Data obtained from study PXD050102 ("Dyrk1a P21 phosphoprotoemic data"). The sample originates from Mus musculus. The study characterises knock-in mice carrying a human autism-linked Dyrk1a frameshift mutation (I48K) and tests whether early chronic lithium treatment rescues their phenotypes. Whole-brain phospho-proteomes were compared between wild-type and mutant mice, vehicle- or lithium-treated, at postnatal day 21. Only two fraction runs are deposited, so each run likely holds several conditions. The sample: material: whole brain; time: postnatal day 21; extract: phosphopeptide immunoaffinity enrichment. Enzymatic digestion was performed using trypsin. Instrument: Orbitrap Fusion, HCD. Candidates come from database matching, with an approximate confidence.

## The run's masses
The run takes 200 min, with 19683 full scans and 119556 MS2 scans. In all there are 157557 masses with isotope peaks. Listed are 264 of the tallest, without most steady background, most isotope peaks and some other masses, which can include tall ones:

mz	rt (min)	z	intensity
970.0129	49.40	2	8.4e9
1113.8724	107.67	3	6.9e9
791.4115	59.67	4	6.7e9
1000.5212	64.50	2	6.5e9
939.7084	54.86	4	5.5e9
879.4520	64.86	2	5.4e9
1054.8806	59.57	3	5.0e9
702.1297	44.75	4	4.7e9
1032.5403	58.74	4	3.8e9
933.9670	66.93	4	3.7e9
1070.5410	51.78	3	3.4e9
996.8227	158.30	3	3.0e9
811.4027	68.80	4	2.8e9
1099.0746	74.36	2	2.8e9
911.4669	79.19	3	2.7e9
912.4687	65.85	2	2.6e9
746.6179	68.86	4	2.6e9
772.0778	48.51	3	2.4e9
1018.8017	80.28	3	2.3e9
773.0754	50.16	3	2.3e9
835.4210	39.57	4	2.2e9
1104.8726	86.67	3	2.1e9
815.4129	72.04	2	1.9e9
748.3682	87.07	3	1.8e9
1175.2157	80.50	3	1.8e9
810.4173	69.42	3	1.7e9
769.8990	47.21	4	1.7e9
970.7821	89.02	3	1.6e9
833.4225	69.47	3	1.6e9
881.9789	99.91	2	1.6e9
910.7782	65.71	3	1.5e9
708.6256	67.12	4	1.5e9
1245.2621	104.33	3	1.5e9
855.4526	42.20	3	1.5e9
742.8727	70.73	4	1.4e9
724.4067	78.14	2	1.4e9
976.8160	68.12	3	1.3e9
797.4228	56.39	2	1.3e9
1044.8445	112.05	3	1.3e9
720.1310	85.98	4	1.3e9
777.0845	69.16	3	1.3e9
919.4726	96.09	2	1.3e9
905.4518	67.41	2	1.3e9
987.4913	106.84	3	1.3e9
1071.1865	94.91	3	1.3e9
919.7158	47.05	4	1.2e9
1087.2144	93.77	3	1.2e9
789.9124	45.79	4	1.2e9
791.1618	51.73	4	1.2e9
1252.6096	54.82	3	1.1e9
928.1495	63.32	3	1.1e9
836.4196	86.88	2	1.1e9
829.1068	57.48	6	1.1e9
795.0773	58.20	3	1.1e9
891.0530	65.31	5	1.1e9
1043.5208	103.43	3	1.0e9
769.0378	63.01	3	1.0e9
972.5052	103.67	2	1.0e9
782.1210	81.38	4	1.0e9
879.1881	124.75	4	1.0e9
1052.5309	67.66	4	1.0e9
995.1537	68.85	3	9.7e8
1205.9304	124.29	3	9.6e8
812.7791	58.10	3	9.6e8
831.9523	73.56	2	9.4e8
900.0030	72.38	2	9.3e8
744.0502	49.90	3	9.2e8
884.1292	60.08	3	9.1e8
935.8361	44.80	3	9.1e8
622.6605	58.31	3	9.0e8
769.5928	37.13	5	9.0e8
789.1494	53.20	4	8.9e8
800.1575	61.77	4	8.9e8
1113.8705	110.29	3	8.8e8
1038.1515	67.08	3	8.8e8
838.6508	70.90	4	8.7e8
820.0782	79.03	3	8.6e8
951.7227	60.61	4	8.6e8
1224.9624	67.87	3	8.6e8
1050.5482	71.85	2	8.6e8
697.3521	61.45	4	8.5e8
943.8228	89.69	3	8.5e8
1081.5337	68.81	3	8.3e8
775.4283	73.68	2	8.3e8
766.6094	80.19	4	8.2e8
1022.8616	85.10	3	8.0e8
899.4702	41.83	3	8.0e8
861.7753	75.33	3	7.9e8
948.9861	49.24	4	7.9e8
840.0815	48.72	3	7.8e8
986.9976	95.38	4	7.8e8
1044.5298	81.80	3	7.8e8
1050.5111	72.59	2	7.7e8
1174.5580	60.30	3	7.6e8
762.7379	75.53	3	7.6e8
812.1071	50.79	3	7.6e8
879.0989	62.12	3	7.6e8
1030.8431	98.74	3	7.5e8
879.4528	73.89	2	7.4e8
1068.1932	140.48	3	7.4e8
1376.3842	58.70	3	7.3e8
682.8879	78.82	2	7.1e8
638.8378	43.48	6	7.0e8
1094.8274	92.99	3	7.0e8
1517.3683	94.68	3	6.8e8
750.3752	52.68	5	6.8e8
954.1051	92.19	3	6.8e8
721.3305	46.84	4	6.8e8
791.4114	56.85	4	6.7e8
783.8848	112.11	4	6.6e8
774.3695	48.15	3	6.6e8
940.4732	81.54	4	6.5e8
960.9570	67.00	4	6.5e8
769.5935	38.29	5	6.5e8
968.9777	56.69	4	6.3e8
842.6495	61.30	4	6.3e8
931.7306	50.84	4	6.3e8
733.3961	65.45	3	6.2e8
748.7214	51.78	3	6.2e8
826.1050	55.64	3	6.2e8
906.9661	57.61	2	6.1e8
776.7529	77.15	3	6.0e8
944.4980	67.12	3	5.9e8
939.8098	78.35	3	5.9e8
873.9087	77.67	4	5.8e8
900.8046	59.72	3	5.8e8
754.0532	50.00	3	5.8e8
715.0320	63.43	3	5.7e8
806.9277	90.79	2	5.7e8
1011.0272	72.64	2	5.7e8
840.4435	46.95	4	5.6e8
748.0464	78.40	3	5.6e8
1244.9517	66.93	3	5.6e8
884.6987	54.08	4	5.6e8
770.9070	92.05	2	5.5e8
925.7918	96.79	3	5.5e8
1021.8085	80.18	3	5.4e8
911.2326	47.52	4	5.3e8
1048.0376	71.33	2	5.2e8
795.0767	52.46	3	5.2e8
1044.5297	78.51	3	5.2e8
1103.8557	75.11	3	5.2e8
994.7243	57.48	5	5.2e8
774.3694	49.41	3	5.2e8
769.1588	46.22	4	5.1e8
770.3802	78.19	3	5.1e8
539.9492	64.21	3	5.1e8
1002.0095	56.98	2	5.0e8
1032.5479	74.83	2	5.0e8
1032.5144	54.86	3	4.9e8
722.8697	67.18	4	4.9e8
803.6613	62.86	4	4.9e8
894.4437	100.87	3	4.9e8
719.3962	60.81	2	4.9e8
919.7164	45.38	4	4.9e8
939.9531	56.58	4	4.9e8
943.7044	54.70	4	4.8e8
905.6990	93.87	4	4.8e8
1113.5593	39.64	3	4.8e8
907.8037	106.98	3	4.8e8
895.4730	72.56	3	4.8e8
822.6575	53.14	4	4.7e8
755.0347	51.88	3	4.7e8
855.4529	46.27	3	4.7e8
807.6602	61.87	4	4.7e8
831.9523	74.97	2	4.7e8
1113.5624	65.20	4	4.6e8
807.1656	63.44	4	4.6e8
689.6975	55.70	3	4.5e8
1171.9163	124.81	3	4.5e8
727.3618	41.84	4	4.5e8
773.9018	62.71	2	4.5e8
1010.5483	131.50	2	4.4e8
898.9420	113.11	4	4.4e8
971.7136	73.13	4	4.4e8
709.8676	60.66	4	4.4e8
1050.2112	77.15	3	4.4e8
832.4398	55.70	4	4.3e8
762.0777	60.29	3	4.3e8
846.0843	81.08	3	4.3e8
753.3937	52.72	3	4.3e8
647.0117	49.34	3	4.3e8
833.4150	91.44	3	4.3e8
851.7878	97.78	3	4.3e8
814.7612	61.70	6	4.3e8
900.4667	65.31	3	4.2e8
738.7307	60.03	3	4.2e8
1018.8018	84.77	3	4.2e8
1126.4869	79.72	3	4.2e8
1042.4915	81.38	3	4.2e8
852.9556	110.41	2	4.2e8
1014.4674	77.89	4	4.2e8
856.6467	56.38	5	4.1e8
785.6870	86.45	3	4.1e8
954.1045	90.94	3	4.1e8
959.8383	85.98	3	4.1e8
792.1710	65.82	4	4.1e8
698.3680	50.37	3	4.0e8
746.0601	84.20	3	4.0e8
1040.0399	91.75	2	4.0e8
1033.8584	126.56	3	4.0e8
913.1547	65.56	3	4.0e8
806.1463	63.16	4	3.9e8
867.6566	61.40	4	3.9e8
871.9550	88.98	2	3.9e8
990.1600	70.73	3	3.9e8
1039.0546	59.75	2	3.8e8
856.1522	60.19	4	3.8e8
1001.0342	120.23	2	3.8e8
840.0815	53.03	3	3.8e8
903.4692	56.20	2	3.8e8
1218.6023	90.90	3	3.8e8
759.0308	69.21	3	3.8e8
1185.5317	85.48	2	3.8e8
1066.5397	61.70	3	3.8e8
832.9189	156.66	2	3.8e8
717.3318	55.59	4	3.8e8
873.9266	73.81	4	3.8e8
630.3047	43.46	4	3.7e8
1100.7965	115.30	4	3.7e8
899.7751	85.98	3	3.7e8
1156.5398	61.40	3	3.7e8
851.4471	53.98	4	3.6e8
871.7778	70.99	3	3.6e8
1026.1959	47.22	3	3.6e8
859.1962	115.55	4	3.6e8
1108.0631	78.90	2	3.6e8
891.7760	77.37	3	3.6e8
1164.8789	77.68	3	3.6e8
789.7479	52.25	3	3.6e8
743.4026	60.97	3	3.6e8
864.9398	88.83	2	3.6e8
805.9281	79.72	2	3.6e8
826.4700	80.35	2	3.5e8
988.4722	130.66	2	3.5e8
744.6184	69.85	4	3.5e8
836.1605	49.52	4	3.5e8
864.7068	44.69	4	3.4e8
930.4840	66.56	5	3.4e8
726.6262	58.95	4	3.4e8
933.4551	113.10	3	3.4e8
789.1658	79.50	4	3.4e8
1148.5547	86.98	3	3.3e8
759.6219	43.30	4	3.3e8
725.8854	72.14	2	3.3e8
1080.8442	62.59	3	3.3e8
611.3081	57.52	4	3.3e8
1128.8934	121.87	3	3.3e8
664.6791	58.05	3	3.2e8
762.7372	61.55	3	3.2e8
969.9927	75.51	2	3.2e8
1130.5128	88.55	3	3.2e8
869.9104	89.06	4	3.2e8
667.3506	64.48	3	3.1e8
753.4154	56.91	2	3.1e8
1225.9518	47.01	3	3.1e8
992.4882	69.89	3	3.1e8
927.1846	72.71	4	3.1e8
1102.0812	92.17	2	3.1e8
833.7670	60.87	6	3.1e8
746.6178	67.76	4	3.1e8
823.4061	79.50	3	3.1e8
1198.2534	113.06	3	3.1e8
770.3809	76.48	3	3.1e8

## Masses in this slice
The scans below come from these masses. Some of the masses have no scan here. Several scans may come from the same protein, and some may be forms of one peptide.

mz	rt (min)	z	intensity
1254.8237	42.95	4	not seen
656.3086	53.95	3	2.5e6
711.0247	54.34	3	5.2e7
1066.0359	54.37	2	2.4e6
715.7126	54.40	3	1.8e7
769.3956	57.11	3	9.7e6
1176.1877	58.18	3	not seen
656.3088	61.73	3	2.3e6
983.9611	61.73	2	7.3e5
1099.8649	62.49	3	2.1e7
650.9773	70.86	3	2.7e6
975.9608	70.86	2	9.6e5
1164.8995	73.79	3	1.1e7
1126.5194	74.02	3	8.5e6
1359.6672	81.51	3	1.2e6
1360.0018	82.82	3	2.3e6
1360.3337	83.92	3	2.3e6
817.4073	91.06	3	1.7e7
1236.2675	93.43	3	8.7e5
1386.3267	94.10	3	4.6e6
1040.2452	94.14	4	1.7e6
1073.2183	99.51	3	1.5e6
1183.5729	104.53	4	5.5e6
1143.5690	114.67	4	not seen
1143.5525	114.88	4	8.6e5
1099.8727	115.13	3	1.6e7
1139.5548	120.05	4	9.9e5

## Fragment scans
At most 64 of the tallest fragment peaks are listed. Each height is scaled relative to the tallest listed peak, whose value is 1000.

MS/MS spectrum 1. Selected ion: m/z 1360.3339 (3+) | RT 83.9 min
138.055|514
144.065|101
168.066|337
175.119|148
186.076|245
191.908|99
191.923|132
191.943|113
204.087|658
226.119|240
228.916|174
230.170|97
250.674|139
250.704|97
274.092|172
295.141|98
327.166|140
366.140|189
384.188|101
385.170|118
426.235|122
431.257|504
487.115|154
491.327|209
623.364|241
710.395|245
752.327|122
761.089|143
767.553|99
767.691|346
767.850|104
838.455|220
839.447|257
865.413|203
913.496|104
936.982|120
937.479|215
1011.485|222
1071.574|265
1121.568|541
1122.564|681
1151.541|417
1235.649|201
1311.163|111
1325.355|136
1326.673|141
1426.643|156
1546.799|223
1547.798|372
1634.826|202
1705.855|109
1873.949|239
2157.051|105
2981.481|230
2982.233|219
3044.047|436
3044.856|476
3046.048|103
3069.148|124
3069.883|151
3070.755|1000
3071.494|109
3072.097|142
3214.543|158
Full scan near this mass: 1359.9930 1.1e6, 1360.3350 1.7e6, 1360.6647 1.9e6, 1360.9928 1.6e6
Matches:
#1 (+304.21)-GS(+79.97)PGSIQGTPC(+57.02)PGTQLGPQPAASPSQLPADQ(+0.98)SPHTLR selected as M+1 (prob. 60%)
#2 (+304.21)-GS(+79.97)PGSIQGTPC(+57.02)PGTQLGPQPAASPSQ(+0.98)LPADQSPHTLR selected as M+1 (prob. 20%)
Annotated peaks, assuming the first: 175.119 [y1] | 623.364 [y5] | 710.395 [y6] | 839.447 [y7] | 1122.564 [y10] | 1235.649 [y11] | 1547.798 [y14] | 1634.826 [y15] | 1705.855 [y16] | 1873.949 [y18] | 937.479 [y18^2+] | 1326.673 [y26^2+] | 1011.485 [b7] | 1426.643 [b11] | 431.257 [b2-H3PO4] | 752.327 [b5-H2O] | 865.413 [b6-H2O] | 913.496 [b7-H3PO4] | 1071.574 [b9-H3PO4] | 1151.541 [b9-H2O] | 327.166 [internal PAAS] | 384.188 [internal QGTP] | 426.235 [internal PSQL]

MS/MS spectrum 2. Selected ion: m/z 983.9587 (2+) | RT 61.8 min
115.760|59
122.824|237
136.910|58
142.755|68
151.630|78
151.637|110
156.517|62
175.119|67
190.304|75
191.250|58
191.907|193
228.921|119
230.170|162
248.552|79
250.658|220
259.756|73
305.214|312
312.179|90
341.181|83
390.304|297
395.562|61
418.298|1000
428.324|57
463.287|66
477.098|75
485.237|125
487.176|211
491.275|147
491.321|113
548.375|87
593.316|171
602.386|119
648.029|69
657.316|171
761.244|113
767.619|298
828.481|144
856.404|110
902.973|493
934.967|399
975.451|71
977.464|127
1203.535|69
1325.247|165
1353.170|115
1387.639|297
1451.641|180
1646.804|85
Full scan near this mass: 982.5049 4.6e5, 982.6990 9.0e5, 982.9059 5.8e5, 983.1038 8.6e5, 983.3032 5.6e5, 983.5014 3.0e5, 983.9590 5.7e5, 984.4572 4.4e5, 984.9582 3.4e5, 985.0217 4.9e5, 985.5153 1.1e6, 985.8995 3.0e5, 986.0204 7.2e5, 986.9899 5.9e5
Matches:
#1 (+304.21)-LPSPEPSMS(+79.97)PTM(+15.99)HR (prob. 65%)
#2 (+304.21)-LPSPEPS(+79.97)MSPTM(+15.99)HR (prob. 25%)
Annotated peaks, assuming the first: 175.119 [y1] | 312.179 [y2] | 657.316 [y5] | 418.298 [b1] | 602.386 [b3] | 828.481 [b5] | 593.316 [y5-CH4SO] | 1451.641 [y13-H3PO4] | 390.304 [a1] | 934.967 [p-H3PO4^2+] | 975.451 [p-NH3^2+] | 305.214 [whole tag]

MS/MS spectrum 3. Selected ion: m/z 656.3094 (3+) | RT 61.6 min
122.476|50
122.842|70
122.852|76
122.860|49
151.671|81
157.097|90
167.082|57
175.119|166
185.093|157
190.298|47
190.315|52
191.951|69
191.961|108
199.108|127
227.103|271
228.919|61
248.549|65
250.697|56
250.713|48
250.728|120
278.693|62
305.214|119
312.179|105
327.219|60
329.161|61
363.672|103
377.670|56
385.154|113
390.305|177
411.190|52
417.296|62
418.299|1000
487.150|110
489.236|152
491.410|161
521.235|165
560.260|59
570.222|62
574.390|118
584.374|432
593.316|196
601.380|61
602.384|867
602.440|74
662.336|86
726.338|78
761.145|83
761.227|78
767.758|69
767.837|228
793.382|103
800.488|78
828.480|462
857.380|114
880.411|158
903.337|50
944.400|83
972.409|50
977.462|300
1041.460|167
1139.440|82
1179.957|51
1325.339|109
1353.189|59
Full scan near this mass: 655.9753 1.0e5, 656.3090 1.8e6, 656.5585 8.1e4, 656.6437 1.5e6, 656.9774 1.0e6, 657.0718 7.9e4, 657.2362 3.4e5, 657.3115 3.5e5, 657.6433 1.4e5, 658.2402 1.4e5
Matches:
#1 (+304.21)-LPSPEPSMS(+79.97)PTM(+15.99)HR (prob. 99%)
Annotated peaks: 175.119 [y1] | 312.179 [y2] | 560.260 [y4] | 329.161 [y5^2+] | 1139.440 [y9] | 570.222 [y9^2+] | 418.299 [b1] | 602.384 [b3] | 828.480 [b5] | 593.316 [y5-CH4SO] | 726.338 [y6-H3PO4] | 363.672 [y6-H3PO4^2+] | 857.380 [y7-H3PO4] | 944.400 [y8-H3PO4] | 1041.460 [y9-H3PO4] | 521.235 [y9-H3PO4^2+] | 584.374 [b3-H2O] | 390.305 [a1] | 574.390 [a3] | 800.488 [a5] | 157.097 [internal PS-CO] | 167.082 [internal PS-H2O] | 185.093 [internal PS] | 199.108 [internal PT] | 227.103 [internal PE] | 411.190 [internal PSPE] | 305.214 [whole tag]

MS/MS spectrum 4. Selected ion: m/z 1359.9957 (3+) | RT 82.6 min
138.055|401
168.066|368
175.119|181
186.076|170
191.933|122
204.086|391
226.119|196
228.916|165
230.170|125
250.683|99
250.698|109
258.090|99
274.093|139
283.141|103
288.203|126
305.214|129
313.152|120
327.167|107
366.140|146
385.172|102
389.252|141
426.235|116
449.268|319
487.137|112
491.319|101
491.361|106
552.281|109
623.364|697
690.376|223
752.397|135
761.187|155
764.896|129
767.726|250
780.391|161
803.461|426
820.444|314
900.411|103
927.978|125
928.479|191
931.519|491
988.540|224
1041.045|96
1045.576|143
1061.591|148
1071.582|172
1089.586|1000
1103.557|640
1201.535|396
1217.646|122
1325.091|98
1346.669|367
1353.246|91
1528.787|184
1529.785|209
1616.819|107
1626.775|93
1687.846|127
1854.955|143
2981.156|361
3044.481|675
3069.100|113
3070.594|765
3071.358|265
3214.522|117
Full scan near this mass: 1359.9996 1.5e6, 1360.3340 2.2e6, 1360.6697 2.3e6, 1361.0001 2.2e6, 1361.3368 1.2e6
Matches:
#1 (+304.21)-GSPGSIQGTPC(+57.02)PGTQLGPQPAASPSQLPADQS(+79.97)PHTLR selected as M+1 (prob. 90%)
Annotated peaks: 175.119 [y1] | 288.203 [y2] | 389.252 [y3] | 623.364 [y5] | 1201.535 [y10] | 1626.775 [y14] | 449.268 [b2] | 690.376 [b5] | 803.461 [b6] | 931.519 [b7] | 988.540 [b8] | 1089.586 [b9] | 1346.669 [b11] | 820.444 [y7-H3PO4] | 900.411 [y7-H2O] | 1103.557 [y10-H3PO4] | 552.281 [y10-H3PO4^2+] | 1528.787 [y14-H3PO4] | 764.896 [y14-H3PO4^2+] | 1854.955 [y18-H3PO4] | 927.978 [y18-H3PO4^2+] | 1071.582 [b9-H2O] | 1061.591 [a9] | 226.119 [internal PQ] | 258.090 [internal PC(+57.02)] | 283.141 [internal GPQ] | 313.152 [internal PSQ] | 327.167 [internal PAAS] | 426.235 [internal PSQL] | 305.214 [whole tag] | 928.479 [y18-H3PO4^2+ M+1] | 1529.785 [y14-H3PO4 M+1]

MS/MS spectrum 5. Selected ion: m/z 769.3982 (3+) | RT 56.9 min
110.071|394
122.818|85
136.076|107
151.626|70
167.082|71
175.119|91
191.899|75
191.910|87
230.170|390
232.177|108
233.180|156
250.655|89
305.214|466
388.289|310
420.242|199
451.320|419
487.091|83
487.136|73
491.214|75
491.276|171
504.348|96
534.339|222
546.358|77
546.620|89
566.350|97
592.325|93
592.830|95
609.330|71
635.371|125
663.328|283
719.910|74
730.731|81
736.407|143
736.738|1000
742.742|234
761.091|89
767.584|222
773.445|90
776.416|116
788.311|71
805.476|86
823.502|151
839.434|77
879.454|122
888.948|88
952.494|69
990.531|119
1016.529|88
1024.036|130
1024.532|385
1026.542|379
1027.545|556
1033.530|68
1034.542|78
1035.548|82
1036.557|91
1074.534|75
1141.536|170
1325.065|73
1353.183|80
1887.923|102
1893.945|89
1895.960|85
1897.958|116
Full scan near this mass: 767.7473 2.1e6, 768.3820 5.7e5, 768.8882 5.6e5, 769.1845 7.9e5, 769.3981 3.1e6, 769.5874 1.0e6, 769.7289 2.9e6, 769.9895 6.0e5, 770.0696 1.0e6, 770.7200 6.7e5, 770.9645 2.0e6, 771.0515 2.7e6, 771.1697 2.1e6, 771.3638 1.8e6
Matches:
#1 (+304.21)-DQDLYSDK(+304.21)S(+79.97)DK(+304.21) (prob. 99%)
Annotated peaks: 451.320 [y1] | 566.350 [y2] | 420.242 [b1] | 663.328 [b3] | 776.416 [b4] | 1141.536 [b7] | 635.371 [y3-H3PO4] | 534.339 [y4-H3PO4^2+] | 773.445 [y8-H3PO4^2+] | 879.454 [b10-H3PO4^2+] | 736.738 [p-H3PO4^3+] | 136.076 [Y immonium] | 305.214 [whole tag]

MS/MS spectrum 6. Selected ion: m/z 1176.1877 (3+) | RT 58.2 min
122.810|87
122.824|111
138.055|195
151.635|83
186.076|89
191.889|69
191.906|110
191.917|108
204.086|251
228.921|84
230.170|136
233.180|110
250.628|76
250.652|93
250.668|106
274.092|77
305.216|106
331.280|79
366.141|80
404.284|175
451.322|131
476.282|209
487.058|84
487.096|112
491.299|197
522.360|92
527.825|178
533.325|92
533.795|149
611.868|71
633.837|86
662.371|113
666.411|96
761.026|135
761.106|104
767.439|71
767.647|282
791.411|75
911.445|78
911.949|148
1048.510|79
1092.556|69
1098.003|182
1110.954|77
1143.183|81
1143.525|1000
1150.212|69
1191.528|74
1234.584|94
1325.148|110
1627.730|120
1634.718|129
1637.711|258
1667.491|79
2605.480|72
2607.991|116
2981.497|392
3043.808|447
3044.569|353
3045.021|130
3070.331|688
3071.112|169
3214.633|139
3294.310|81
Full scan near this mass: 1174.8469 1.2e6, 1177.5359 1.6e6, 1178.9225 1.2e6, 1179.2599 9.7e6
Matches:
#1 (+304.21)-VEEEQEADEEDVS(+79.97)EEEAEDREGASK(+304.21) (prob. 98%)
Annotated peaks: 451.322 [y1] | 666.411 [y4] | 476.282 [y6^2+] | 533.795 [y7^2+] | 633.837 [y9^2+] | 404.284 [b1] | 533.325 [b2] | 662.371 [b3] | 791.411 [b4] | 1048.510 [b6] | 1234.584 [b8] | 911.445 [y14-H3PO4^2+] | 1098.003 [y17-H3PO4^2+] | 1143.525 [p-H3PO4^3+] | 305.216 [whole tag] | 911.949 [y14-H3PO4^2+ M+1]

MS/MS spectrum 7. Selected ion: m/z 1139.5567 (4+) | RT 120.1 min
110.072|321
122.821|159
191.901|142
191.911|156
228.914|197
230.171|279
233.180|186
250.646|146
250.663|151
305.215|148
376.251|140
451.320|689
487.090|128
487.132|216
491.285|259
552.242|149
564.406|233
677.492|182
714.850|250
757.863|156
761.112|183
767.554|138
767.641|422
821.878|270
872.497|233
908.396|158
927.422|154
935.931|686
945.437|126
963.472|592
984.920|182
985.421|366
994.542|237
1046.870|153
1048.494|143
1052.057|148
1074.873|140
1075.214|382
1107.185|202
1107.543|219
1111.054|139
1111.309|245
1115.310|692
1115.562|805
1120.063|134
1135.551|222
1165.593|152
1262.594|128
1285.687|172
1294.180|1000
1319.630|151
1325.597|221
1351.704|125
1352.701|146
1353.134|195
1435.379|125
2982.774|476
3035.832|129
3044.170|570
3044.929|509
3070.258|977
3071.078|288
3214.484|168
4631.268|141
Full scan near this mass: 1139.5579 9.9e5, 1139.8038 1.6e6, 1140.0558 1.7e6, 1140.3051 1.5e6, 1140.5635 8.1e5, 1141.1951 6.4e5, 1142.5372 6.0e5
Matches:
#1 (+304.21)-ASGT(+79.97)ESGSPMAGHGELDPGAFLDQDSEC(+57.02)K(+304.21)EELLK(+304.21) (prob. 25%)
#2 (+304.21)-ASGTESGS(+79.97)PMAGHGELDPGAFLDQDSEC(+57.02)K(+304.21)EELLK(+304.21) (prob. 25%)
#3 (+304.21)-AS(+79.97)GTESGSPMAGHGELDPGAFLDQDSEC(+57.02)K(+304.21)EELLK(+304.21) (prob. 20%)
#4 (+304.21)-ASGTES(+79.97)GSPMAGHGELDPGAFLDQDSEC(+57.02)K(+304.21)EELLK(+304.21) (prob. 15%)
Annotated peaks, assuming the first: 451.320 [y1] | 564.406 [y2] | 677.492 [y3] | 872.497 [y9^2+] | 1294.180 [y17^2+] | 1351.704 [y18^2+] | 1046.870 [y22^3+] | 1165.593 [y26^3+] | 376.251 [b1] | 927.422 [b16^2+] | 984.920 [b17^2+] | 1285.687 [y17-NH3^2+] | 963.472 [b8-H3PO4] | 1262.594 [b11-H3PO4] | 1319.630 [b12-H3PO4] | 821.878 [b15-H3PO4^2+] | 935.931 [b17-H3PO4^2+] | 1048.494 [b20-H3PO4^2+] | 110.072 [H immonium] | 305.215 [whole tag] | 985.421 [b17^2+ M+1]

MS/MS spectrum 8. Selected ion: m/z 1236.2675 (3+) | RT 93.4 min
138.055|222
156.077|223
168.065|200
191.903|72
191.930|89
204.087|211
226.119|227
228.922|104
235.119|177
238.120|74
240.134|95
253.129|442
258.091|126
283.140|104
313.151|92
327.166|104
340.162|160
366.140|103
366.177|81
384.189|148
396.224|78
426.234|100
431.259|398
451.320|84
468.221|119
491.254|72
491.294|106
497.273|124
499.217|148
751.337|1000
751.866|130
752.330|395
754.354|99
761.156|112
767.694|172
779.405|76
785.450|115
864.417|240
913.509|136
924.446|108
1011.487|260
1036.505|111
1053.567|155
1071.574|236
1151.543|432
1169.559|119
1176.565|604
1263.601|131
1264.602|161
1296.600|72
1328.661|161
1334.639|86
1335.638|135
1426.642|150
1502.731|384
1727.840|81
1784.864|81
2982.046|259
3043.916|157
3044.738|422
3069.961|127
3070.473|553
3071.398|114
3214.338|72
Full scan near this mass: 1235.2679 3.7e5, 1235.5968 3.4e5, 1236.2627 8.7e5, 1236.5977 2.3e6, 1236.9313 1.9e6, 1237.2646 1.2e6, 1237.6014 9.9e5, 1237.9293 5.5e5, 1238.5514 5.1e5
Matches:
#1 (+304.21)-GS(+79.97)PGSIQGTPC(+57.02)PGTQLGPQPAASPSQLPADQSPH (prob. 99%)
Annotated peaks: 156.077 [y1] | 253.129 [y2] | 340.162 [y3] | 468.221 [y4] | 751.337 [y7] | 864.417 [y8] | 1176.565 [y11] | 1263.601 [y12] | 1334.639 [y13] | 1502.731 [y15] | 751.866 [y15^2+] | 1727.840 [y17] | 1784.864 [y18] | 1011.487 [b7] | 1169.559 [b9] | 1426.642 [b11] | 235.119 [y2-H2O] | 431.259 [b2-H3PO4] | 752.330 [b5-H2O] | 785.450 [b6-H3PO4] | 913.509 [b7-H3PO4] | 1071.574 [b9-H3PO4] | 1151.543 [b9-H2O] | 1328.661 [b11-H3PO4] | 226.119 [internal PQ] | 240.134 [internal PAA] | 258.091 [internal PC(+57.02)] | 283.140 [internal GPQ] | 313.151 [internal PSQ] | 327.166 [internal PAAS] | 384.189 [internal QGTP] | 396.224 [internal QLGP] | 426.234 [internal PSQL] | 497.273 [internal PGTQL] | 499.217 [internal PADQS] | 1264.602 [y12 M+1] | 1335.638 [y13 M+1]

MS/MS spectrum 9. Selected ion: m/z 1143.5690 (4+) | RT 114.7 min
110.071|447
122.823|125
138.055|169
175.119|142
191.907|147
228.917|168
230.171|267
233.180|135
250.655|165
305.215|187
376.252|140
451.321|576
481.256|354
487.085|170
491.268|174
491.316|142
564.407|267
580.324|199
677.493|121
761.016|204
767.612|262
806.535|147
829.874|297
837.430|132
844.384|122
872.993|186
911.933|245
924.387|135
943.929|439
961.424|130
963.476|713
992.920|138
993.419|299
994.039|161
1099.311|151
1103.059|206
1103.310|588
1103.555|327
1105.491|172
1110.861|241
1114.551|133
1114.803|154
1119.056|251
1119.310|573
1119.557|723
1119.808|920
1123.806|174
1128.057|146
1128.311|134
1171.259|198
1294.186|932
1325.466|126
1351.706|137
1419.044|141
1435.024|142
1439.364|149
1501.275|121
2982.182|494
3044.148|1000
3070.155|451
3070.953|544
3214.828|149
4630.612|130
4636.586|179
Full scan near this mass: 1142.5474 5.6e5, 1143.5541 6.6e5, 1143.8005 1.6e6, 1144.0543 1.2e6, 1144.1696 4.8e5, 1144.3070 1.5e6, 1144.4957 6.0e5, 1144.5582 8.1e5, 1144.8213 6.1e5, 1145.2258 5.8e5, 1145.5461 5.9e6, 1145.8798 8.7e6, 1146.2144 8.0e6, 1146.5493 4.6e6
Matches:
#1 (+304.21)-ASGTESGS(+79.97)PM(+15.99)AGHGELDPGAFLDQDSEC(+57.02)K(+304.21)EELLK(+304.21) (prob. 85%)
Annotated peaks: 451.321 [y1] | 564.407 [y2] | 677.493 [y3] | 806.535 [y4] | 994.039 [y11^2+] | 1294.186 [y17^2+] | 1351.706 [y18^2+] | 1501.275 [y21^2+] | 376.252 [b1] | 837.430 [b6] | 992.920 [b17^2+] | 963.476 [b8-H3PO4] | 829.874 [b15-H3PO4^2+] | 943.929 [b17-H3PO4^2+] | 1119.056 [p-H3PO4^4+] | 110.071 [H immonium] | 305.215 [whole tag] | 993.419 [b17^2+ M+1] | 1119.310 [p-H3PO4^4+ M+1] | 1119.557 [p-H3PO4^4+ M+2] | 1119.808 [p-H3PO4^4+ M+3]

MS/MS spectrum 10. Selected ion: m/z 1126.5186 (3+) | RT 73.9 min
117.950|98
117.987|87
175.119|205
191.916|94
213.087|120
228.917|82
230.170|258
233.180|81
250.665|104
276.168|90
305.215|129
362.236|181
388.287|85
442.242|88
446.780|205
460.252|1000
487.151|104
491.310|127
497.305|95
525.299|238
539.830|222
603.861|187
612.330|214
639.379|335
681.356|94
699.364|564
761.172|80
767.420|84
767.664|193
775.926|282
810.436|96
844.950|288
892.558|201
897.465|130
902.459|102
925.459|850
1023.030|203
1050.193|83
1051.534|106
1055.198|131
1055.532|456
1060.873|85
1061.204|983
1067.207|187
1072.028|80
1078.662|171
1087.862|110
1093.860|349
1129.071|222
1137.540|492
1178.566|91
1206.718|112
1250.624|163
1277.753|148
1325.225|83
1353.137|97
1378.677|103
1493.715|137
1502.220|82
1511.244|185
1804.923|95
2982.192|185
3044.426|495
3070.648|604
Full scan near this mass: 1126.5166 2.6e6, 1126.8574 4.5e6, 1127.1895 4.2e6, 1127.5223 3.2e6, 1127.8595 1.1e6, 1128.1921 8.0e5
Matches:
#1 (+304.21)-GYSSPEPDIQDS(+79.97)S(+79.97)GSEAQSVK(+304.21)PSTR (prob. 85%)
#2 (+304.21)-GYSSPEPDIQDS(+79.97)SGS(+79.97)EAQSVK(+304.21)PSTR (prob. 10%)
Annotated peaks, assuming the first: 175.119 [y1] | 276.168 [y2] | 460.252 [y4] | 892.558 [y5] | 446.780 [y5^2+] | 1078.662 [y7] | 539.830 [y7^2+] | 1206.718 [y8] | 603.861 [y8^2+] | 1277.753 [y9] | 639.379 [y9^2+] | 775.926 [y12^2+] | 362.236 [b1] | 525.299 [b2] | 612.330 [b3] | 699.364 [b4] | 925.459 [b6] | 1137.540 [b8] | 1250.624 [b9] | 1378.677 [b10] | 1493.715 [b11] | 442.242 [y4-H2O] | 767.420 [y12-NH3^2+] | 810.436 [y13-H3PO4^2+] | 1072.028 [y17-H3PO4^2+] | 681.356 [b4-H2O] | 497.305 [a2] | 897.465 [a6] | 1093.860 [p-H3PO4^3+] | 213.087 [internal PD] | 305.215 [whole tag]

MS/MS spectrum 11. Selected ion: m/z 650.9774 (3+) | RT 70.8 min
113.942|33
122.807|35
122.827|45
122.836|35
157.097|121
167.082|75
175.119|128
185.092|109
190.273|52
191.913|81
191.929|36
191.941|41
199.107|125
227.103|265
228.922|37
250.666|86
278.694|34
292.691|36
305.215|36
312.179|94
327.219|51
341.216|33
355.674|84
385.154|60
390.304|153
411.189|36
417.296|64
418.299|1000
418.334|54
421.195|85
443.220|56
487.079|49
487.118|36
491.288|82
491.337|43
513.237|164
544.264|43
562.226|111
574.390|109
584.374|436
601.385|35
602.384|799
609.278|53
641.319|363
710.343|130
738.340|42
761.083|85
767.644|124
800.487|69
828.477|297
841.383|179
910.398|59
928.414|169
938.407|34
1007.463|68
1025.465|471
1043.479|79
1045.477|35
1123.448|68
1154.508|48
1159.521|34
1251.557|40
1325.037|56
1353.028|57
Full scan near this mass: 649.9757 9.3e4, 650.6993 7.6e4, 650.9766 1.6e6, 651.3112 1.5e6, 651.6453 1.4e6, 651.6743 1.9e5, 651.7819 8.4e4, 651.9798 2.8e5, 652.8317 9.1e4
Compared with scan 3, the neutral mass is about 16.00 Da lighter. Shared peaks include that scan's b1, b3, b5, y1 and y2. Moved by the same mass, divided by the ion's charge: that scan's y4 to 544.264, y9 to 1123.448, y9^2+ to 562.226.
Matches:
#1 (+304.21)-LPSPEPSMS(+79.97)PTMHR (prob. 99%)
Annotated peaks: 175.119 [y1] | 312.179 [y2] | 443.220 [y3] | 544.264 [y4] | 641.319 [y5] | 1123.448 [y9] | 562.226 [y9^2+] | 418.299 [b1] | 602.384 [b3] | 828.477 [b5] | 710.343 [y6-H3PO4] | 355.674 [y6-H3PO4^2+] | 841.383 [y7-H3PO4] | 421.195 [y7-H3PO4^2+] | 928.414 [y8-H3PO4] | 1025.465 [y9-H3PO4] | 513.237 [y9-H3PO4^2+] | 1154.508 [y10-H3PO4] | 1251.557 [y11-H3PO4] | 584.374 [b3-H2O] | 390.304 [a1] | 574.390 [a3] | 800.487 [a5] | 157.097 [internal PS-CO] | 167.082 [internal PS-H2O] | 185.092 [internal PS] | 199.107 [internal PT] | 227.103 [internal PE] | 411.189 [internal PSPE] | 305.215 [whole tag]

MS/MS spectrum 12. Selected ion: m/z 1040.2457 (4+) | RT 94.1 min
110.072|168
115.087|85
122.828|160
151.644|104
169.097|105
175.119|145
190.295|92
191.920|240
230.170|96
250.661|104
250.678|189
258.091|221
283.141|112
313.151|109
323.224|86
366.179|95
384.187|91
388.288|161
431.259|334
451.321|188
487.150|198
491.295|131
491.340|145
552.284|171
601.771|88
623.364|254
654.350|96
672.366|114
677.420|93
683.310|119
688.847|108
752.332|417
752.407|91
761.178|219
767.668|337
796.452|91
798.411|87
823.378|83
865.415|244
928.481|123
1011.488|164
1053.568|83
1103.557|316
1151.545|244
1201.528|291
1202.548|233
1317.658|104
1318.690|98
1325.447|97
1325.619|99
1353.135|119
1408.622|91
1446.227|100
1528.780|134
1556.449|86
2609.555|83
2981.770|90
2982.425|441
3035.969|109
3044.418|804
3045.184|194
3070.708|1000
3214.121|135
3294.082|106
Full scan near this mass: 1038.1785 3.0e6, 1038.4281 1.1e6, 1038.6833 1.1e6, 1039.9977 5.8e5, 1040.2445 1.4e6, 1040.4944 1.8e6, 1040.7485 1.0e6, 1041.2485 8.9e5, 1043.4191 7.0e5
Matches:
#1 (+304.21)-GS(+79.97)PGSIQGTPC(+57.02)PGTQLGPQPAASPSQLPADQS(+79.97)PHTLR selected as M+1 (prob. 45%)
#2 (+304.21)-GS(+79.97)PGSIQGTPC(+57.02)PGTQ(+0.98)LGPQPAASPSQLPADQS(+79.97)PHTLR (prob. 25%)
#3 (+304.21)-GS(+79.97)PGSIQGTPC(+57.02)PGTQLGPQ(+0.98)PAASPSQLPADQS(+79.97)PHTLR (prob. 20%)
Annotated peaks, assuming the first: 175.119 [y1] | 623.364 [y5] | 1201.528 [y10] | 1317.658 [y25^2+] | 683.310 [b4] | 1011.488 [b7] | 1103.557 [y10-H3PO4] | 552.284 [y10-H3PO4^2+] | 1528.780 [y14-H3PO4] | 431.259 [b2-H3PO4] | 672.366 [b5-H3PO4] | 752.332 [b5-H2O] | 865.415 [b6-H2O] | 1151.545 [b9-H2O] | 1408.622 [b11-H2O] | 283.141 [internal GPQ] | 313.151 [internal PSQ] | 384.187 [internal QGTP] | 110.072 [H immonium]

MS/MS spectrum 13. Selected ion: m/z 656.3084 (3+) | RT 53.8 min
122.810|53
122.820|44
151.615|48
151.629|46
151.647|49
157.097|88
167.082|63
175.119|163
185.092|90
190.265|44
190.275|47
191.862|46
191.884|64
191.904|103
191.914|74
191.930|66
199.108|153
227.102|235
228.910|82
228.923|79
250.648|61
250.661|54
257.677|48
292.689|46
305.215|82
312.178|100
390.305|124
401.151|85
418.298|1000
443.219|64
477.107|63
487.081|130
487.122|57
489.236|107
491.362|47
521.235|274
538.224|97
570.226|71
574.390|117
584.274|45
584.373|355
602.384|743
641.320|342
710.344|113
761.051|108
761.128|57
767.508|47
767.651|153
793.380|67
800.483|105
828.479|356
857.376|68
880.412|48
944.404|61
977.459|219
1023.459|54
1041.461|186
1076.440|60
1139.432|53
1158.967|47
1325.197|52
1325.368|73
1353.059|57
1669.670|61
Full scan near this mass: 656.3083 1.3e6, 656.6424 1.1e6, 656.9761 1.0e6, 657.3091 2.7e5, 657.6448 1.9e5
The same precursor as scan 3, but 8 min earlier. A modification may sit on another residue here, which would move the fragments between the two sites. The peaks in common include that scan's b1, b3, b5, y1, y2, y9 and y9^2+.
Matches:
#1 (+304.21)-LPSPEPSM(+15.99)S(+79.97)PTMHR (prob. 98%)
Annotated peaks: 175.119 [y1] | 312.178 [y2] | 443.219 [y3] | 641.320 [y5] | 1139.432 [y9] | 570.226 [y9^2+] | 418.298 [b1] | 602.384 [b3] | 828.479 [b5] | 710.344 [y6-H3PO4] | 857.376 [y7-H3PO4] | 944.404 [y8-H3PO4] | 1041.461 [y9-H3PO4] | 521.235 [y9-H3PO4^2+] | 538.224 [y9-CH4SO^2+] | 584.373 [b3-H2O] | 390.305 [a1] | 574.390 [a3] | 800.483 [a5] | 157.097 [internal PS-CO] | 167.082 [internal PS-H2O] | 185.092 [internal PS] | 199.108 [internal PT] | 227.102 [internal PE] | 305.215 [whole tag]

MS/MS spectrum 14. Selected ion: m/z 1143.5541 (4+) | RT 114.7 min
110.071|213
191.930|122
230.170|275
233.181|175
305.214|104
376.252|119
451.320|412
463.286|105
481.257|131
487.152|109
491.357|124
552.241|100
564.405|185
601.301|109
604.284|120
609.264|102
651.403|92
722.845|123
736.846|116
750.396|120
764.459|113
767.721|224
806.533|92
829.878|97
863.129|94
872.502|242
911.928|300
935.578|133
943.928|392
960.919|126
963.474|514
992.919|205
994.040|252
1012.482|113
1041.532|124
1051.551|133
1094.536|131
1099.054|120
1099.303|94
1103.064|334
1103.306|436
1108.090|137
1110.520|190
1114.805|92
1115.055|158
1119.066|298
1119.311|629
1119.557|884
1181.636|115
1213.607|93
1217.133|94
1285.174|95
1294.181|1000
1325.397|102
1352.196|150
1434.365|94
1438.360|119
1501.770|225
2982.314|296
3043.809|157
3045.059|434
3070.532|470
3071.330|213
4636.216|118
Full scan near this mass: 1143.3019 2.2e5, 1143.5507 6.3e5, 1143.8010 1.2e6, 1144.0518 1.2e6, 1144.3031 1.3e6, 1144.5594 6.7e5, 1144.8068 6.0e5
Same precursor as scan 9 and at about the same time. Recurring here: that scan's b1, b17^2+, y1, y2, y4, y11^2+ and y17^2+.
Matches:
#1 (+304.21)-ASGTESGS(+79.97)PM(+15.99)AGHGELDPGAFLDQDSEC(+57.02)K(+304.21)EELLK(+304.21) (prob. 60%)
#2 (+304.21)-ASGTES(+79.97)GSPM(+15.99)AGHGELDPGAFLDQDSEC(+57.02)K(+304.21)EELLK(+304.21) (prob. 35%)
Annotated peaks, assuming the first: 451.320 [y1] | 564.405 [y2] | 806.533 [y4] | 935.578 [y5] | 764.459 [y7^2+] | 872.502 [y9^2+] | 994.040 [y11^2+] | 1051.551 [y12^2+] | 1108.090 [y13^2+] | 1181.636 [y14^2+] | 1294.181 [y17^2+] | 863.129 [y17^3+] | 376.252 [b1] | 463.286 [b2] | 750.396 [b5] | 992.919 [b17^2+] | 1285.174 [y17-H2O^2+] | 963.474 [b8-H3PO4] | 736.846 [b13-H3PO4^2+] | 829.878 [b15-H3PO4^2+] | 943.928 [b17-H3PO4^2+] | 1119.066 [p-H3PO4^4+] | 601.301 [internal PGAFLD] | 110.071 [H immonium] | 305.214 [whole tag] | 1119.311 [p-H3PO4^4+ M+1] | 1119.557 [p-H3PO4^4+ M+2]

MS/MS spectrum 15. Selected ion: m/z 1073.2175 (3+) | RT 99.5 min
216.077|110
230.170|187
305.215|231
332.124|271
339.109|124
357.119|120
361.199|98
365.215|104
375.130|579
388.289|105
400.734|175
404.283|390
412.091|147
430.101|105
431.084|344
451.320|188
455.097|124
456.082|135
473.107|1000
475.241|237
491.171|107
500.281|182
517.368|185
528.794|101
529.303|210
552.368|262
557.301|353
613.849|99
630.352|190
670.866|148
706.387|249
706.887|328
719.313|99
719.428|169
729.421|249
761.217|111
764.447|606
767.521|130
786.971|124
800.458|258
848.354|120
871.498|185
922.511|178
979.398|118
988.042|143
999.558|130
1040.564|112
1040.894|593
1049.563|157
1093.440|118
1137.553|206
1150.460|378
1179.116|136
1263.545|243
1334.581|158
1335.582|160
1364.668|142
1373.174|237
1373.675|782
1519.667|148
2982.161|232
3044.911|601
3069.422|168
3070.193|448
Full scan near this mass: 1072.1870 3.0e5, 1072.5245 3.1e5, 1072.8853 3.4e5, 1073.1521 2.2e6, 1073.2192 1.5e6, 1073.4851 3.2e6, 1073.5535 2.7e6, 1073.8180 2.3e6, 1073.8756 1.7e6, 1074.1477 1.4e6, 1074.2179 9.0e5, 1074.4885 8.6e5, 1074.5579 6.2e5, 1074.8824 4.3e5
Matches:
#1 (+304.21)-VISDSESDIGGS(+79.97)DVEFK(+304.21)PDTK(+304.21) (prob. 65%)
#2 (+304.21)-VISDS(+79.97)ESDIGGSDVEFK(+304.21)PDTK(+304.21) (prob. 15%)
#3 (+304.21)-VISDSES(+79.97)DIGGSDVEFK(+304.21)PDTK(+304.21) (prob. 5%)
Annotated peaks, assuming the first: 451.320 [y1] | 552.368 [y2] | 764.447 [y4] | 404.283 [b1] | 517.368 [b2] | 719.428 [b4] | 1137.553 [b8] | 1049.563 [y14-H3PO4^2+] | 1040.564 [p-H3PO4^3+] | 305.215 [whole tag]

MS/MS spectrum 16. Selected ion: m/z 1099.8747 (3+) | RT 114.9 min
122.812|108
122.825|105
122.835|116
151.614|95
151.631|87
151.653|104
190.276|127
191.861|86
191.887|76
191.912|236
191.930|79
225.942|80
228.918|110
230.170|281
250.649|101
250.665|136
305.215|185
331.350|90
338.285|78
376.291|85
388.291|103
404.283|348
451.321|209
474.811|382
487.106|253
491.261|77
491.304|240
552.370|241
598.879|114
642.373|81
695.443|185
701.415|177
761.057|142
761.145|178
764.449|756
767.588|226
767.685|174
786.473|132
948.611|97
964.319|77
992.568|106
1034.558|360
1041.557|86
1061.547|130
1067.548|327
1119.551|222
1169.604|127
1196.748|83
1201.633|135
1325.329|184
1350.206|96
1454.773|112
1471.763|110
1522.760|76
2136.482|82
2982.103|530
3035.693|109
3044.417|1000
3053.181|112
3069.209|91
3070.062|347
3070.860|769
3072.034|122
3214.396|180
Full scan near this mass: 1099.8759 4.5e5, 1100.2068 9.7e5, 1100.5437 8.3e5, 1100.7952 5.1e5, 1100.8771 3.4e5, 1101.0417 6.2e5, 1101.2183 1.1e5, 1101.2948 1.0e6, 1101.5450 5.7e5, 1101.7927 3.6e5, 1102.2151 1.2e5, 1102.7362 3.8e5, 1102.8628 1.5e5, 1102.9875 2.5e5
Matches:
#1 (+304.21)-VIS(+79.97)DSESDIGGS(+79.97)DVEFK(+304.21)PDTK(+304.21) (prob. 55%)
#2 (+304.21)-VISDS(+79.97)ESDIGGS(+79.97)DVEFK(+304.21)PDTK(+304.21) (prob. 20%)
#3 (+304.21)-VISDSES(+79.97)DIGGS(+79.97)DVEFK(+304.21)PDTK(+304.21) (prob. 10%)
Annotated peaks, assuming the first: 451.321 [y1] | 552.370 [y2] | 764.449 [y4] | 1196.748 [y5] | 598.879 [y5^2+] | 786.473 [y8^2+] | 404.283 [b1] | 701.415 [b4-H3PO4] | 1119.551 [b8-H3PO4] | 376.291 [a1] | 305.215 [whole tag]

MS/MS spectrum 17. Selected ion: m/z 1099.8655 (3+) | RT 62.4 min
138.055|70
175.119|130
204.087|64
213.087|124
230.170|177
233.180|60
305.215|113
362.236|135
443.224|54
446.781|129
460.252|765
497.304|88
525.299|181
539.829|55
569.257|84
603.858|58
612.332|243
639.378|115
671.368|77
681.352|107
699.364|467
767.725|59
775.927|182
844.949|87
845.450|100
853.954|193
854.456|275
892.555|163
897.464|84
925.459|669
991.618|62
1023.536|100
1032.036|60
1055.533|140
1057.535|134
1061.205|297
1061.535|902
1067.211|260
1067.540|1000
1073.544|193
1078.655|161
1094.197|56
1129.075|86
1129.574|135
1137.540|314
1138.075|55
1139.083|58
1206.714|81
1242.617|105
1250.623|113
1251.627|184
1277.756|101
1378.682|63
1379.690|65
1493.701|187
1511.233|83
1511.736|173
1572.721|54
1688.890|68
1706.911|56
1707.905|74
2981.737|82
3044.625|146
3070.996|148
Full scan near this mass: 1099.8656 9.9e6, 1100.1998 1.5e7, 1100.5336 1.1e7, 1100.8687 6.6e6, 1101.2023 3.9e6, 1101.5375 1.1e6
Relative to scan 10, the neutral mass is about 79.96 Da lighter. Recurring here: scan 10's y5^2+, y7, y7^2+, y8, y8^2+, y9, y9^2+ and y12^2+.
Matches:
#1 (+304.21)-GYSSPEPDIQDSS(+79.97)GSEAQSVK(+304.21)PSTR (prob. 65%)
#2 (+304.21)-GYSSPEPDIQDS(+79.97)SGSEAQSVK(+304.21)PSTR (prob. 25%)
#3 (+304.21)-GYSSPEPDIQDSSGS(+79.97)EAQSVK(+304.21)PSTR (prob. 5%)
Annotated peaks, assuming the first: 175.119 [y1] | 460.252 [y4] | 892.555 [y5] | 446.781 [y5^2+] | 991.618 [y6] | 1078.655 [y7] | 539.829 [y7^2+] | 1206.714 [y8] | 603.858 [y8^2+] | 1277.756 [y9] | 639.378 [y9^2+] | 775.927 [y12^2+] | 362.236 [b1] | 525.299 [b2] | 612.332 [b3] | 699.364 [b4] | 925.459 [b6] | 1137.540 [b8] | 1250.623 [b9] | 1378.682 [b10] | 1493.701 [b11] | 443.224 [y4-NH3] | 1706.911 [y14-H3PO4] | 853.954 [y14-H3PO4^2+] | 1032.036 [y17-H3PO4^2+] | 1138.075 [y19-H3PO4^2+] | 681.352 [b4-H2O] | 497.304 [a2] | 671.368 [a4] | 897.464 [a6] | 1067.211 [p-H3PO4^3+] | 1094.197 [p-NH3^3+] | 213.087 [internal PD] | 569.257 [internal PDIQD] | 305.215 [whole tag] | 854.456 [y14-H3PO4^2+ M+1] | 1379.690 [b10 M+1] | 1707.905 [y14-H3PO4 M+1]

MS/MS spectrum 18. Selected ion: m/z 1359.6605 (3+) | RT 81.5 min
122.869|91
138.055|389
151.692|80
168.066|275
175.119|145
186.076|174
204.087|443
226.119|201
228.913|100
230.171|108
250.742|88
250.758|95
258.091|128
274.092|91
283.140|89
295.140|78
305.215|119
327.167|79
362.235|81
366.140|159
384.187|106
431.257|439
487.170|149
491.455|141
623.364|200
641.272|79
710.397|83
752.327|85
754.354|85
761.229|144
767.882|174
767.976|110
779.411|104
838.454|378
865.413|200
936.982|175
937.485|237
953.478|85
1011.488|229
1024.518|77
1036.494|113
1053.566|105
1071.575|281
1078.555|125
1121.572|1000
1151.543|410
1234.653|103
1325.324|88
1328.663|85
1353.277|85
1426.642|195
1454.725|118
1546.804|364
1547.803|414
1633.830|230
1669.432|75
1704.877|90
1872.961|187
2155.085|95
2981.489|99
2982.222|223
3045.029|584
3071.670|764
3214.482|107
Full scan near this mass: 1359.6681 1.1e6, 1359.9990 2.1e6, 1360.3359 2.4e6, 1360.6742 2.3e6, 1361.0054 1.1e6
Against scan 8, this peptide measures about 370.18 Da heavier. Shared peaks include that scan's b7 and b11. Moved by the same mass: that scan's y18 to 2155.085 (y21 here).
Matches:
#1 (+304.21)-GS(+79.97)PGSIQGTPC(+57.02)PGTQLGPQPAASPSQLPADQSPHTLR (prob. 99%)
Annotated peaks: 175.119 [y1] | 623.364 [y5] | 710.397 [y6] | 838.454 [y7] | 953.478 [y8] | 1024.518 [y9] | 1121.572 [y10] | 1234.653 [y11] | 1546.804 [y14] | 1633.830 [y15] | 1704.877 [y16] | 1872.961 [y18] | 936.982 [y18^2+] | 2155.085 [y21] | 1454.725 [y28^2+] | 362.235 [b1] | 1011.488 [b7] | 1426.642 [b11] | 431.257 [b2-H3PO4] | 752.327 [b5-H2O] | 865.413 [b6-H2O] | 1071.575 [b9-H3PO4] | 1151.543 [b9-H2O] | 1328.663 [b11-H3PO4] | 226.119 [internal PQ] | 258.091 [internal PC(+57.02)] | 283.140 [internal GPQ] | 327.167 [internal PAAS] | 384.187 [internal QGTP] | 641.272 [internal PC(+57.02)PGTQ] | 305.215 [whole tag] | 937.485 [y18^2+ M+1] | 1547.803 [y14 M+1]

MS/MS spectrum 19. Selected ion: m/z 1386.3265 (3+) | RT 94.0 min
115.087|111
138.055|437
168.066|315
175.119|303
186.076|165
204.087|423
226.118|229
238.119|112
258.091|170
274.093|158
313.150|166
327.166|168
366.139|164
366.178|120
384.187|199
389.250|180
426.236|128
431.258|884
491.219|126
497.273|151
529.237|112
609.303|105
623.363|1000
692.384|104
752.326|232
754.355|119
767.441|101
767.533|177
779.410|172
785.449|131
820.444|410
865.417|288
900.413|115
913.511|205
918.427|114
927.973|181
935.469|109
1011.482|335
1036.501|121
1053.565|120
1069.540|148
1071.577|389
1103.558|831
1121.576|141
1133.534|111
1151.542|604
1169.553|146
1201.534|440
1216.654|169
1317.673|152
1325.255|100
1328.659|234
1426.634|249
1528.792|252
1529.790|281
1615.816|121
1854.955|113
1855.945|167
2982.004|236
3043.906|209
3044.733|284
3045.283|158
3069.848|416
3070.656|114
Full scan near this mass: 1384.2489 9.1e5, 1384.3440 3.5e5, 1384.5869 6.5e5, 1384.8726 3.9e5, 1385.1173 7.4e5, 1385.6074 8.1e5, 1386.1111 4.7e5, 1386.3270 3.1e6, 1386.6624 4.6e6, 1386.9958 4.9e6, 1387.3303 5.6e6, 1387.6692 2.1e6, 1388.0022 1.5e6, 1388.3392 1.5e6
Against scan 18, this peptide measures about 80.00 Da heavier. Shared peaks include that scan's b7, b11, y1 and y5.
Matches:
#1 (+304.21)-GS(+79.97)PGSIQGTPC(+57.02)PGTQLGPQPAASPSQLPADQS(+79.97)PHTLR (prob. 90%)
Annotated peaks: 175.119 [y1] | 389.250 [y3] | 623.363 [y5] | 918.427 [y7] | 1201.534 [y10] | 529.237 [b2] | 1011.482 [b7] | 1169.553 [b9] | 1426.634 [b11] | 692.384 [y6-H3PO4] | 820.444 [y7-H3PO4] | 900.413 [y7-H2O] | 935.469 [y8-H3PO4] | 1103.558 [y10-H3PO4] | 1216.654 [y11-H3PO4] | 1528.792 [y14-H3PO4] | 1615.816 [y15-H3PO4] | 1854.955 [y18-H3PO4] | 927.973 [y18-H3PO4^2+] | 431.258 [b2-H3PO4] | 752.326 [b5-H2O] | 785.449 [b6-H3PO4] | 865.417 [b6-H2O] | 913.511 [b7-H3PO4] | 1071.577 [b9-H3PO4] | 1151.542 [b9-H2O] | 1328.659 [b11-H3PO4] | 226.118 [internal PQ] | 258.091 [internal PC(+57.02)] | 313.150 [internal PSQ] | 327.166 [internal PAAS] | 384.187 [internal QGTP] | 426.236 [internal PSQL] | 497.273 [internal PGTQL] | 1529.790 [y14-H3PO4 M+1] | 1855.945 [y18-H3PO4 M+1]

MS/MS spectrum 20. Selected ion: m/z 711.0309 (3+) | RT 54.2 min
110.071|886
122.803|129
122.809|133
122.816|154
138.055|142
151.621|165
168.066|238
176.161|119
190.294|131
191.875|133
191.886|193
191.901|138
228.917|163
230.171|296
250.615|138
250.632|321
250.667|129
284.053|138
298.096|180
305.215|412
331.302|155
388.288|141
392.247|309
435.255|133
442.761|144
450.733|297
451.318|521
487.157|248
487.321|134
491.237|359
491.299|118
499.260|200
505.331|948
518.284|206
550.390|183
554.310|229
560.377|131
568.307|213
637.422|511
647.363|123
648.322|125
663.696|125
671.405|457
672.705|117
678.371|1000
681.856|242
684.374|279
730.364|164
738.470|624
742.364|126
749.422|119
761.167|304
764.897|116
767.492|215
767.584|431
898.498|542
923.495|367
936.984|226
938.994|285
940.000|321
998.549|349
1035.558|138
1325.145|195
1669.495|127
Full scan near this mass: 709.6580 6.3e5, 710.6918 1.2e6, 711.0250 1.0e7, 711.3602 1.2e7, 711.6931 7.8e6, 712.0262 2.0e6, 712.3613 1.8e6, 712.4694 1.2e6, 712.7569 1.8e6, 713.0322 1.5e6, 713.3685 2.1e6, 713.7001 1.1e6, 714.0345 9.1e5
Matches:
#1 (+304.21)-SLPS(+79.97)PTEHC(+57.02)TSVK(+304.21) (prob. 99%)
Annotated peaks: 451.318 [y1] | 550.390 [y2] | 637.422 [y3] | 738.470 [y4] | 898.498 [y5] | 1035.558 [y6] | 518.284 [y6^2+] | 681.856 [y9^2+] | 392.247 [b1] | 505.331 [b2] | 764.897 [y11-H3PO4^2+] | 487.321 [b2-H2O] | 671.405 [b4-H3PO4] | 998.549 [b7-H3PO4] | 568.307 [b8-H3PO4^2+] | 648.322 [b9-H3PO4^2+] | 742.364 [b11-H3PO4^2+] | 678.371 [p-H3PO4^3+] | 298.096 [internal HC(+57.02)] | 110.071 [H immonium] | 305.215 [whole tag]

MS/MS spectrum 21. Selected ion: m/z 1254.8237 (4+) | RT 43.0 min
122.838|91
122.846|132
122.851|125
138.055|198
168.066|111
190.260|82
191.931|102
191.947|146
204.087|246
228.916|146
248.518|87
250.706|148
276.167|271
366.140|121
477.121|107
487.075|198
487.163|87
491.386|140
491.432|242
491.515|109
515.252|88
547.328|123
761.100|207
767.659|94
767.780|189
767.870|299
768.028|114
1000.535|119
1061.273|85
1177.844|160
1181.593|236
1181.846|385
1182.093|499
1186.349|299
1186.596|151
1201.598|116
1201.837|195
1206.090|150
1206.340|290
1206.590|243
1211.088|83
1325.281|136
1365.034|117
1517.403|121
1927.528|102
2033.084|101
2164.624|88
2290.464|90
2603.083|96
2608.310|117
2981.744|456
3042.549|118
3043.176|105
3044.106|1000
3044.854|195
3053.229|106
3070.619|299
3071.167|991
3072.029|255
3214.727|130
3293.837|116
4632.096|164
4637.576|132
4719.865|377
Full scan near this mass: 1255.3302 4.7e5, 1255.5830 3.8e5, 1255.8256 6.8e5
Matches: no reliable match

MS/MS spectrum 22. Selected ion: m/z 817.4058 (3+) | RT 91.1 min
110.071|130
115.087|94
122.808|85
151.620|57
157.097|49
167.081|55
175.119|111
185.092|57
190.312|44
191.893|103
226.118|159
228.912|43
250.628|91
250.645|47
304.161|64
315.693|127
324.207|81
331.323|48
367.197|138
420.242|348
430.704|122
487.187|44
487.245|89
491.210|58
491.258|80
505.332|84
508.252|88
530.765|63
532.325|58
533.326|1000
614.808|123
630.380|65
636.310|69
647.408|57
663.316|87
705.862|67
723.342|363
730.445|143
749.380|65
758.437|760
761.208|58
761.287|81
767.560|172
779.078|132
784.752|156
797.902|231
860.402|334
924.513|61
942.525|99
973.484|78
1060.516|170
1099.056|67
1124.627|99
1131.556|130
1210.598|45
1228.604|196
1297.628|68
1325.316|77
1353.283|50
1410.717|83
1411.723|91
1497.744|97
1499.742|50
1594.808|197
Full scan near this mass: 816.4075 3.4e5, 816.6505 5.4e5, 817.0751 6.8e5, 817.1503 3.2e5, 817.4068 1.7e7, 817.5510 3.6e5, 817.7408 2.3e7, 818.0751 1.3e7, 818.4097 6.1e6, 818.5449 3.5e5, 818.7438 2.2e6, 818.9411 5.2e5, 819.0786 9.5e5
Matches:
#1 (+304.21)-DLPQPSLS(+79.97)PASLHSQGFER (prob. 99%)
Annotated peaks: 175.119 [y1] | 304.161 [y2] | 226.118 [y3^2+] | 508.252 [y4] | 636.310 [y5] | 723.342 [y6] | 860.402 [y7] | 430.704 [y7^2+] | 973.484 [y8] | 487.245 [y8^2+] | 1060.516 [y9] | 530.765 [y9^2+] | 1131.556 [y10] | 1228.604 [y11] | 614.808 [y11^2+] | 420.242 [b1] | 533.326 [b2] | 630.380 [b3] | 758.437 [b4] | 942.525 [b6] | 1210.598 [y11-H2O] | 1297.628 [y12-H3PO4] | 1410.717 [y13-H3PO4] | 705.862 [y13-H3PO4^2+] | 1497.744 [y14-H3PO4] | 749.380 [y14-H3PO4^2+] | 1594.808 [y15-H3PO4] | 797.902 [y15-H3PO4^2+] | 924.513 [b6-H2O] | 1124.627 [b8-H3PO4] | 505.332 [a2] | 730.445 [a4] | 784.752 [p-H3PO4^3+] | 157.097 [internal PS-CO] | 167.081 [internal PS-H2O] | 185.092 [internal PS] | 110.071 [H immonium] | 1411.723 [y13-H3PO4 M+1]

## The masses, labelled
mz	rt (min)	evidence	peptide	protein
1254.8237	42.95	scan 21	not assigned	-
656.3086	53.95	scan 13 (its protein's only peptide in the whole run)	(+304.21)-LPSPEPSM(+15.99)S(+79.97)PTMHR	Ccp110 (rests on one peptide)
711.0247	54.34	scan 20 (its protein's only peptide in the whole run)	(+304.21)-SLPS(+79.97)PTEHC(+57.02)TSVK(+304.21)	Ccp110 (rests on one peptide)
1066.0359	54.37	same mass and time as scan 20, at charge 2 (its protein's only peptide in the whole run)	(+304.21)-SLPS(+79.97)PTEHC(+57.02)TSVK(+304.21)	Ccp110 (rests on one peptide)
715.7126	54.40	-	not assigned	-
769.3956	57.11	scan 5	(+304.21)-DQDLYSDK(+304.21)S(+79.97)DK(+304.21)	Osbpl8
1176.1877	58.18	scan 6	(+304.21)-VEEEQEADEEDVS(+79.97)EEEAEDREGASK(+304.21)	Tmx1
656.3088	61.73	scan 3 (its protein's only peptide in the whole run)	(+304.21)-LPSPEPSMS(+79.97)PTM(+15.99)HR	Ccp110 (rests on one peptide)
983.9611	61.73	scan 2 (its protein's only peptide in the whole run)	(+304.21)-LPSPEPSMS(+79.97)PTM(+15.99)HR (site uncertain)	Ccp110 (rests on one peptide)
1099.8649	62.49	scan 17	(+304.21)-GYSSPEPDIQDSS(+79.97)GSEAQSVK(+304.21)PSTR (site uncertain)	Osbpl8
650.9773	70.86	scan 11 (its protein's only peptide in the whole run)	(+304.21)-LPSPEPSMS(+79.97)PTMHR	Ccp110 (rests on one peptide)
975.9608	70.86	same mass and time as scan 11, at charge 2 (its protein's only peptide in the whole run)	(+304.21)-LPSPEPSMS(+79.97)PTMHR	Ccp110 (rests on one peptide)
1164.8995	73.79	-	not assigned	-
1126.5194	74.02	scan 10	(+304.21)-GYSSPEPDIQDS(+79.97)S(+79.97)GSEAQSVK(+304.21)PSTR (site uncertain)	Osbpl8
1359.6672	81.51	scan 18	(+304.21)-GS(+79.97)PGSIQGTPC(+57.02)PGTQLGPQPAASPSQLPADQSPHTLR	Arhgap44
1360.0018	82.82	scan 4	(+304.21)-GSPGSIQGTPC(+57.02)PGTQLGPQPAASPSQLPADQS(+79.97)PHTLR selected as M+1	Arhgap44
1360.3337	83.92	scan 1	(+304.21)-GS(+79.97)PGSIQGTPC(+57.02)PGTQLGPQPAASPSQLPADQ(+0.98)SPHTLR selected as M+1 (uncertain)	Arhgap44
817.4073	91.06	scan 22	(+304.21)-DLPQPSLS(+79.97)PASLHSQGFER	Osbpl8
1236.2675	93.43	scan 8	(+304.21)-GS(+79.97)PGSIQGTPC(+57.02)PGTQLGPQPAASPSQLPADQSPH	Arhgap44
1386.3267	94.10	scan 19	(+304.21)-GS(+79.97)PGSIQGTPC(+57.02)PGTQLGPQPAASPSQLPADQS(+79.97)PHTLR	Arhgap44
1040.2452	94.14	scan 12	(+304.21)-GS(+79.97)PGSIQGTPC(+57.02)PGTQLGPQPAASPSQLPADQS(+79.97)PHTLR selected as M+1 (uncertain)	Arhgap44
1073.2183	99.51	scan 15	(+304.21)-VISDSESDIGGS(+79.97)DVEFK(+304.21)PDTK(+304.21) (site uncertain)	Msh6
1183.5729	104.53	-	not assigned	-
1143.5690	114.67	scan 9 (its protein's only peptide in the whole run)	(+304.21)-ASGTESGS(+79.97)PM(+15.99)AGHGELDPGAFLDQDSEC(+57.02)K(+304.21)EELLK(+304.21)	Wbp1l (rests on one peptide)
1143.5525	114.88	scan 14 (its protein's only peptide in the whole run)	(+304.21)-ASGTESGS(+79.97)PM(+15.99)AGHGELDPGAFLDQDSEC(+57.02)K(+304.21)EELLK(+304.21) (site uncertain)	Wbp1l (rests on one peptide)
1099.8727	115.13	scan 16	(+304.21)-VIS(+79.97)DSESDIGGS(+79.97)DVEFK(+304.21)PDTK(+304.21) (uncertain)	Msh6, if the peptide is right
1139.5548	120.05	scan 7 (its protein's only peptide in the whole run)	(+304.21)-ASGT(+79.97)ESGSPMAGHGELDPGAFLDQDSEC(+57.02)K(+304.21)EELLK(+304.21) (site uncertain)	Wbp1l (rests on one peptide)

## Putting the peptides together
- Scans 1, 4, 8, 12, 18 and 19: 2 peptides of Rho GTPase-activating protein 44 (Arhgap44, Q5SSM3). These scans cover residues 605-641 of its 814 residues.
- Scans 2, 3, 11, 13 and 20: 2 peptides of Centriolar coiled-coil protein of 110 kDa (Ccp110, Q7TSH4). These scans cover residues 126-138 and 362-375 of its 1004 residues.
- Scans 5, 10, 17 and 22: 3 peptides of Oxysterol-binding protein-related protein 8 (Osbpl8, B9EJ86). These scans cover residues 58-76, 323-333 and 796-820 of its 889 residues.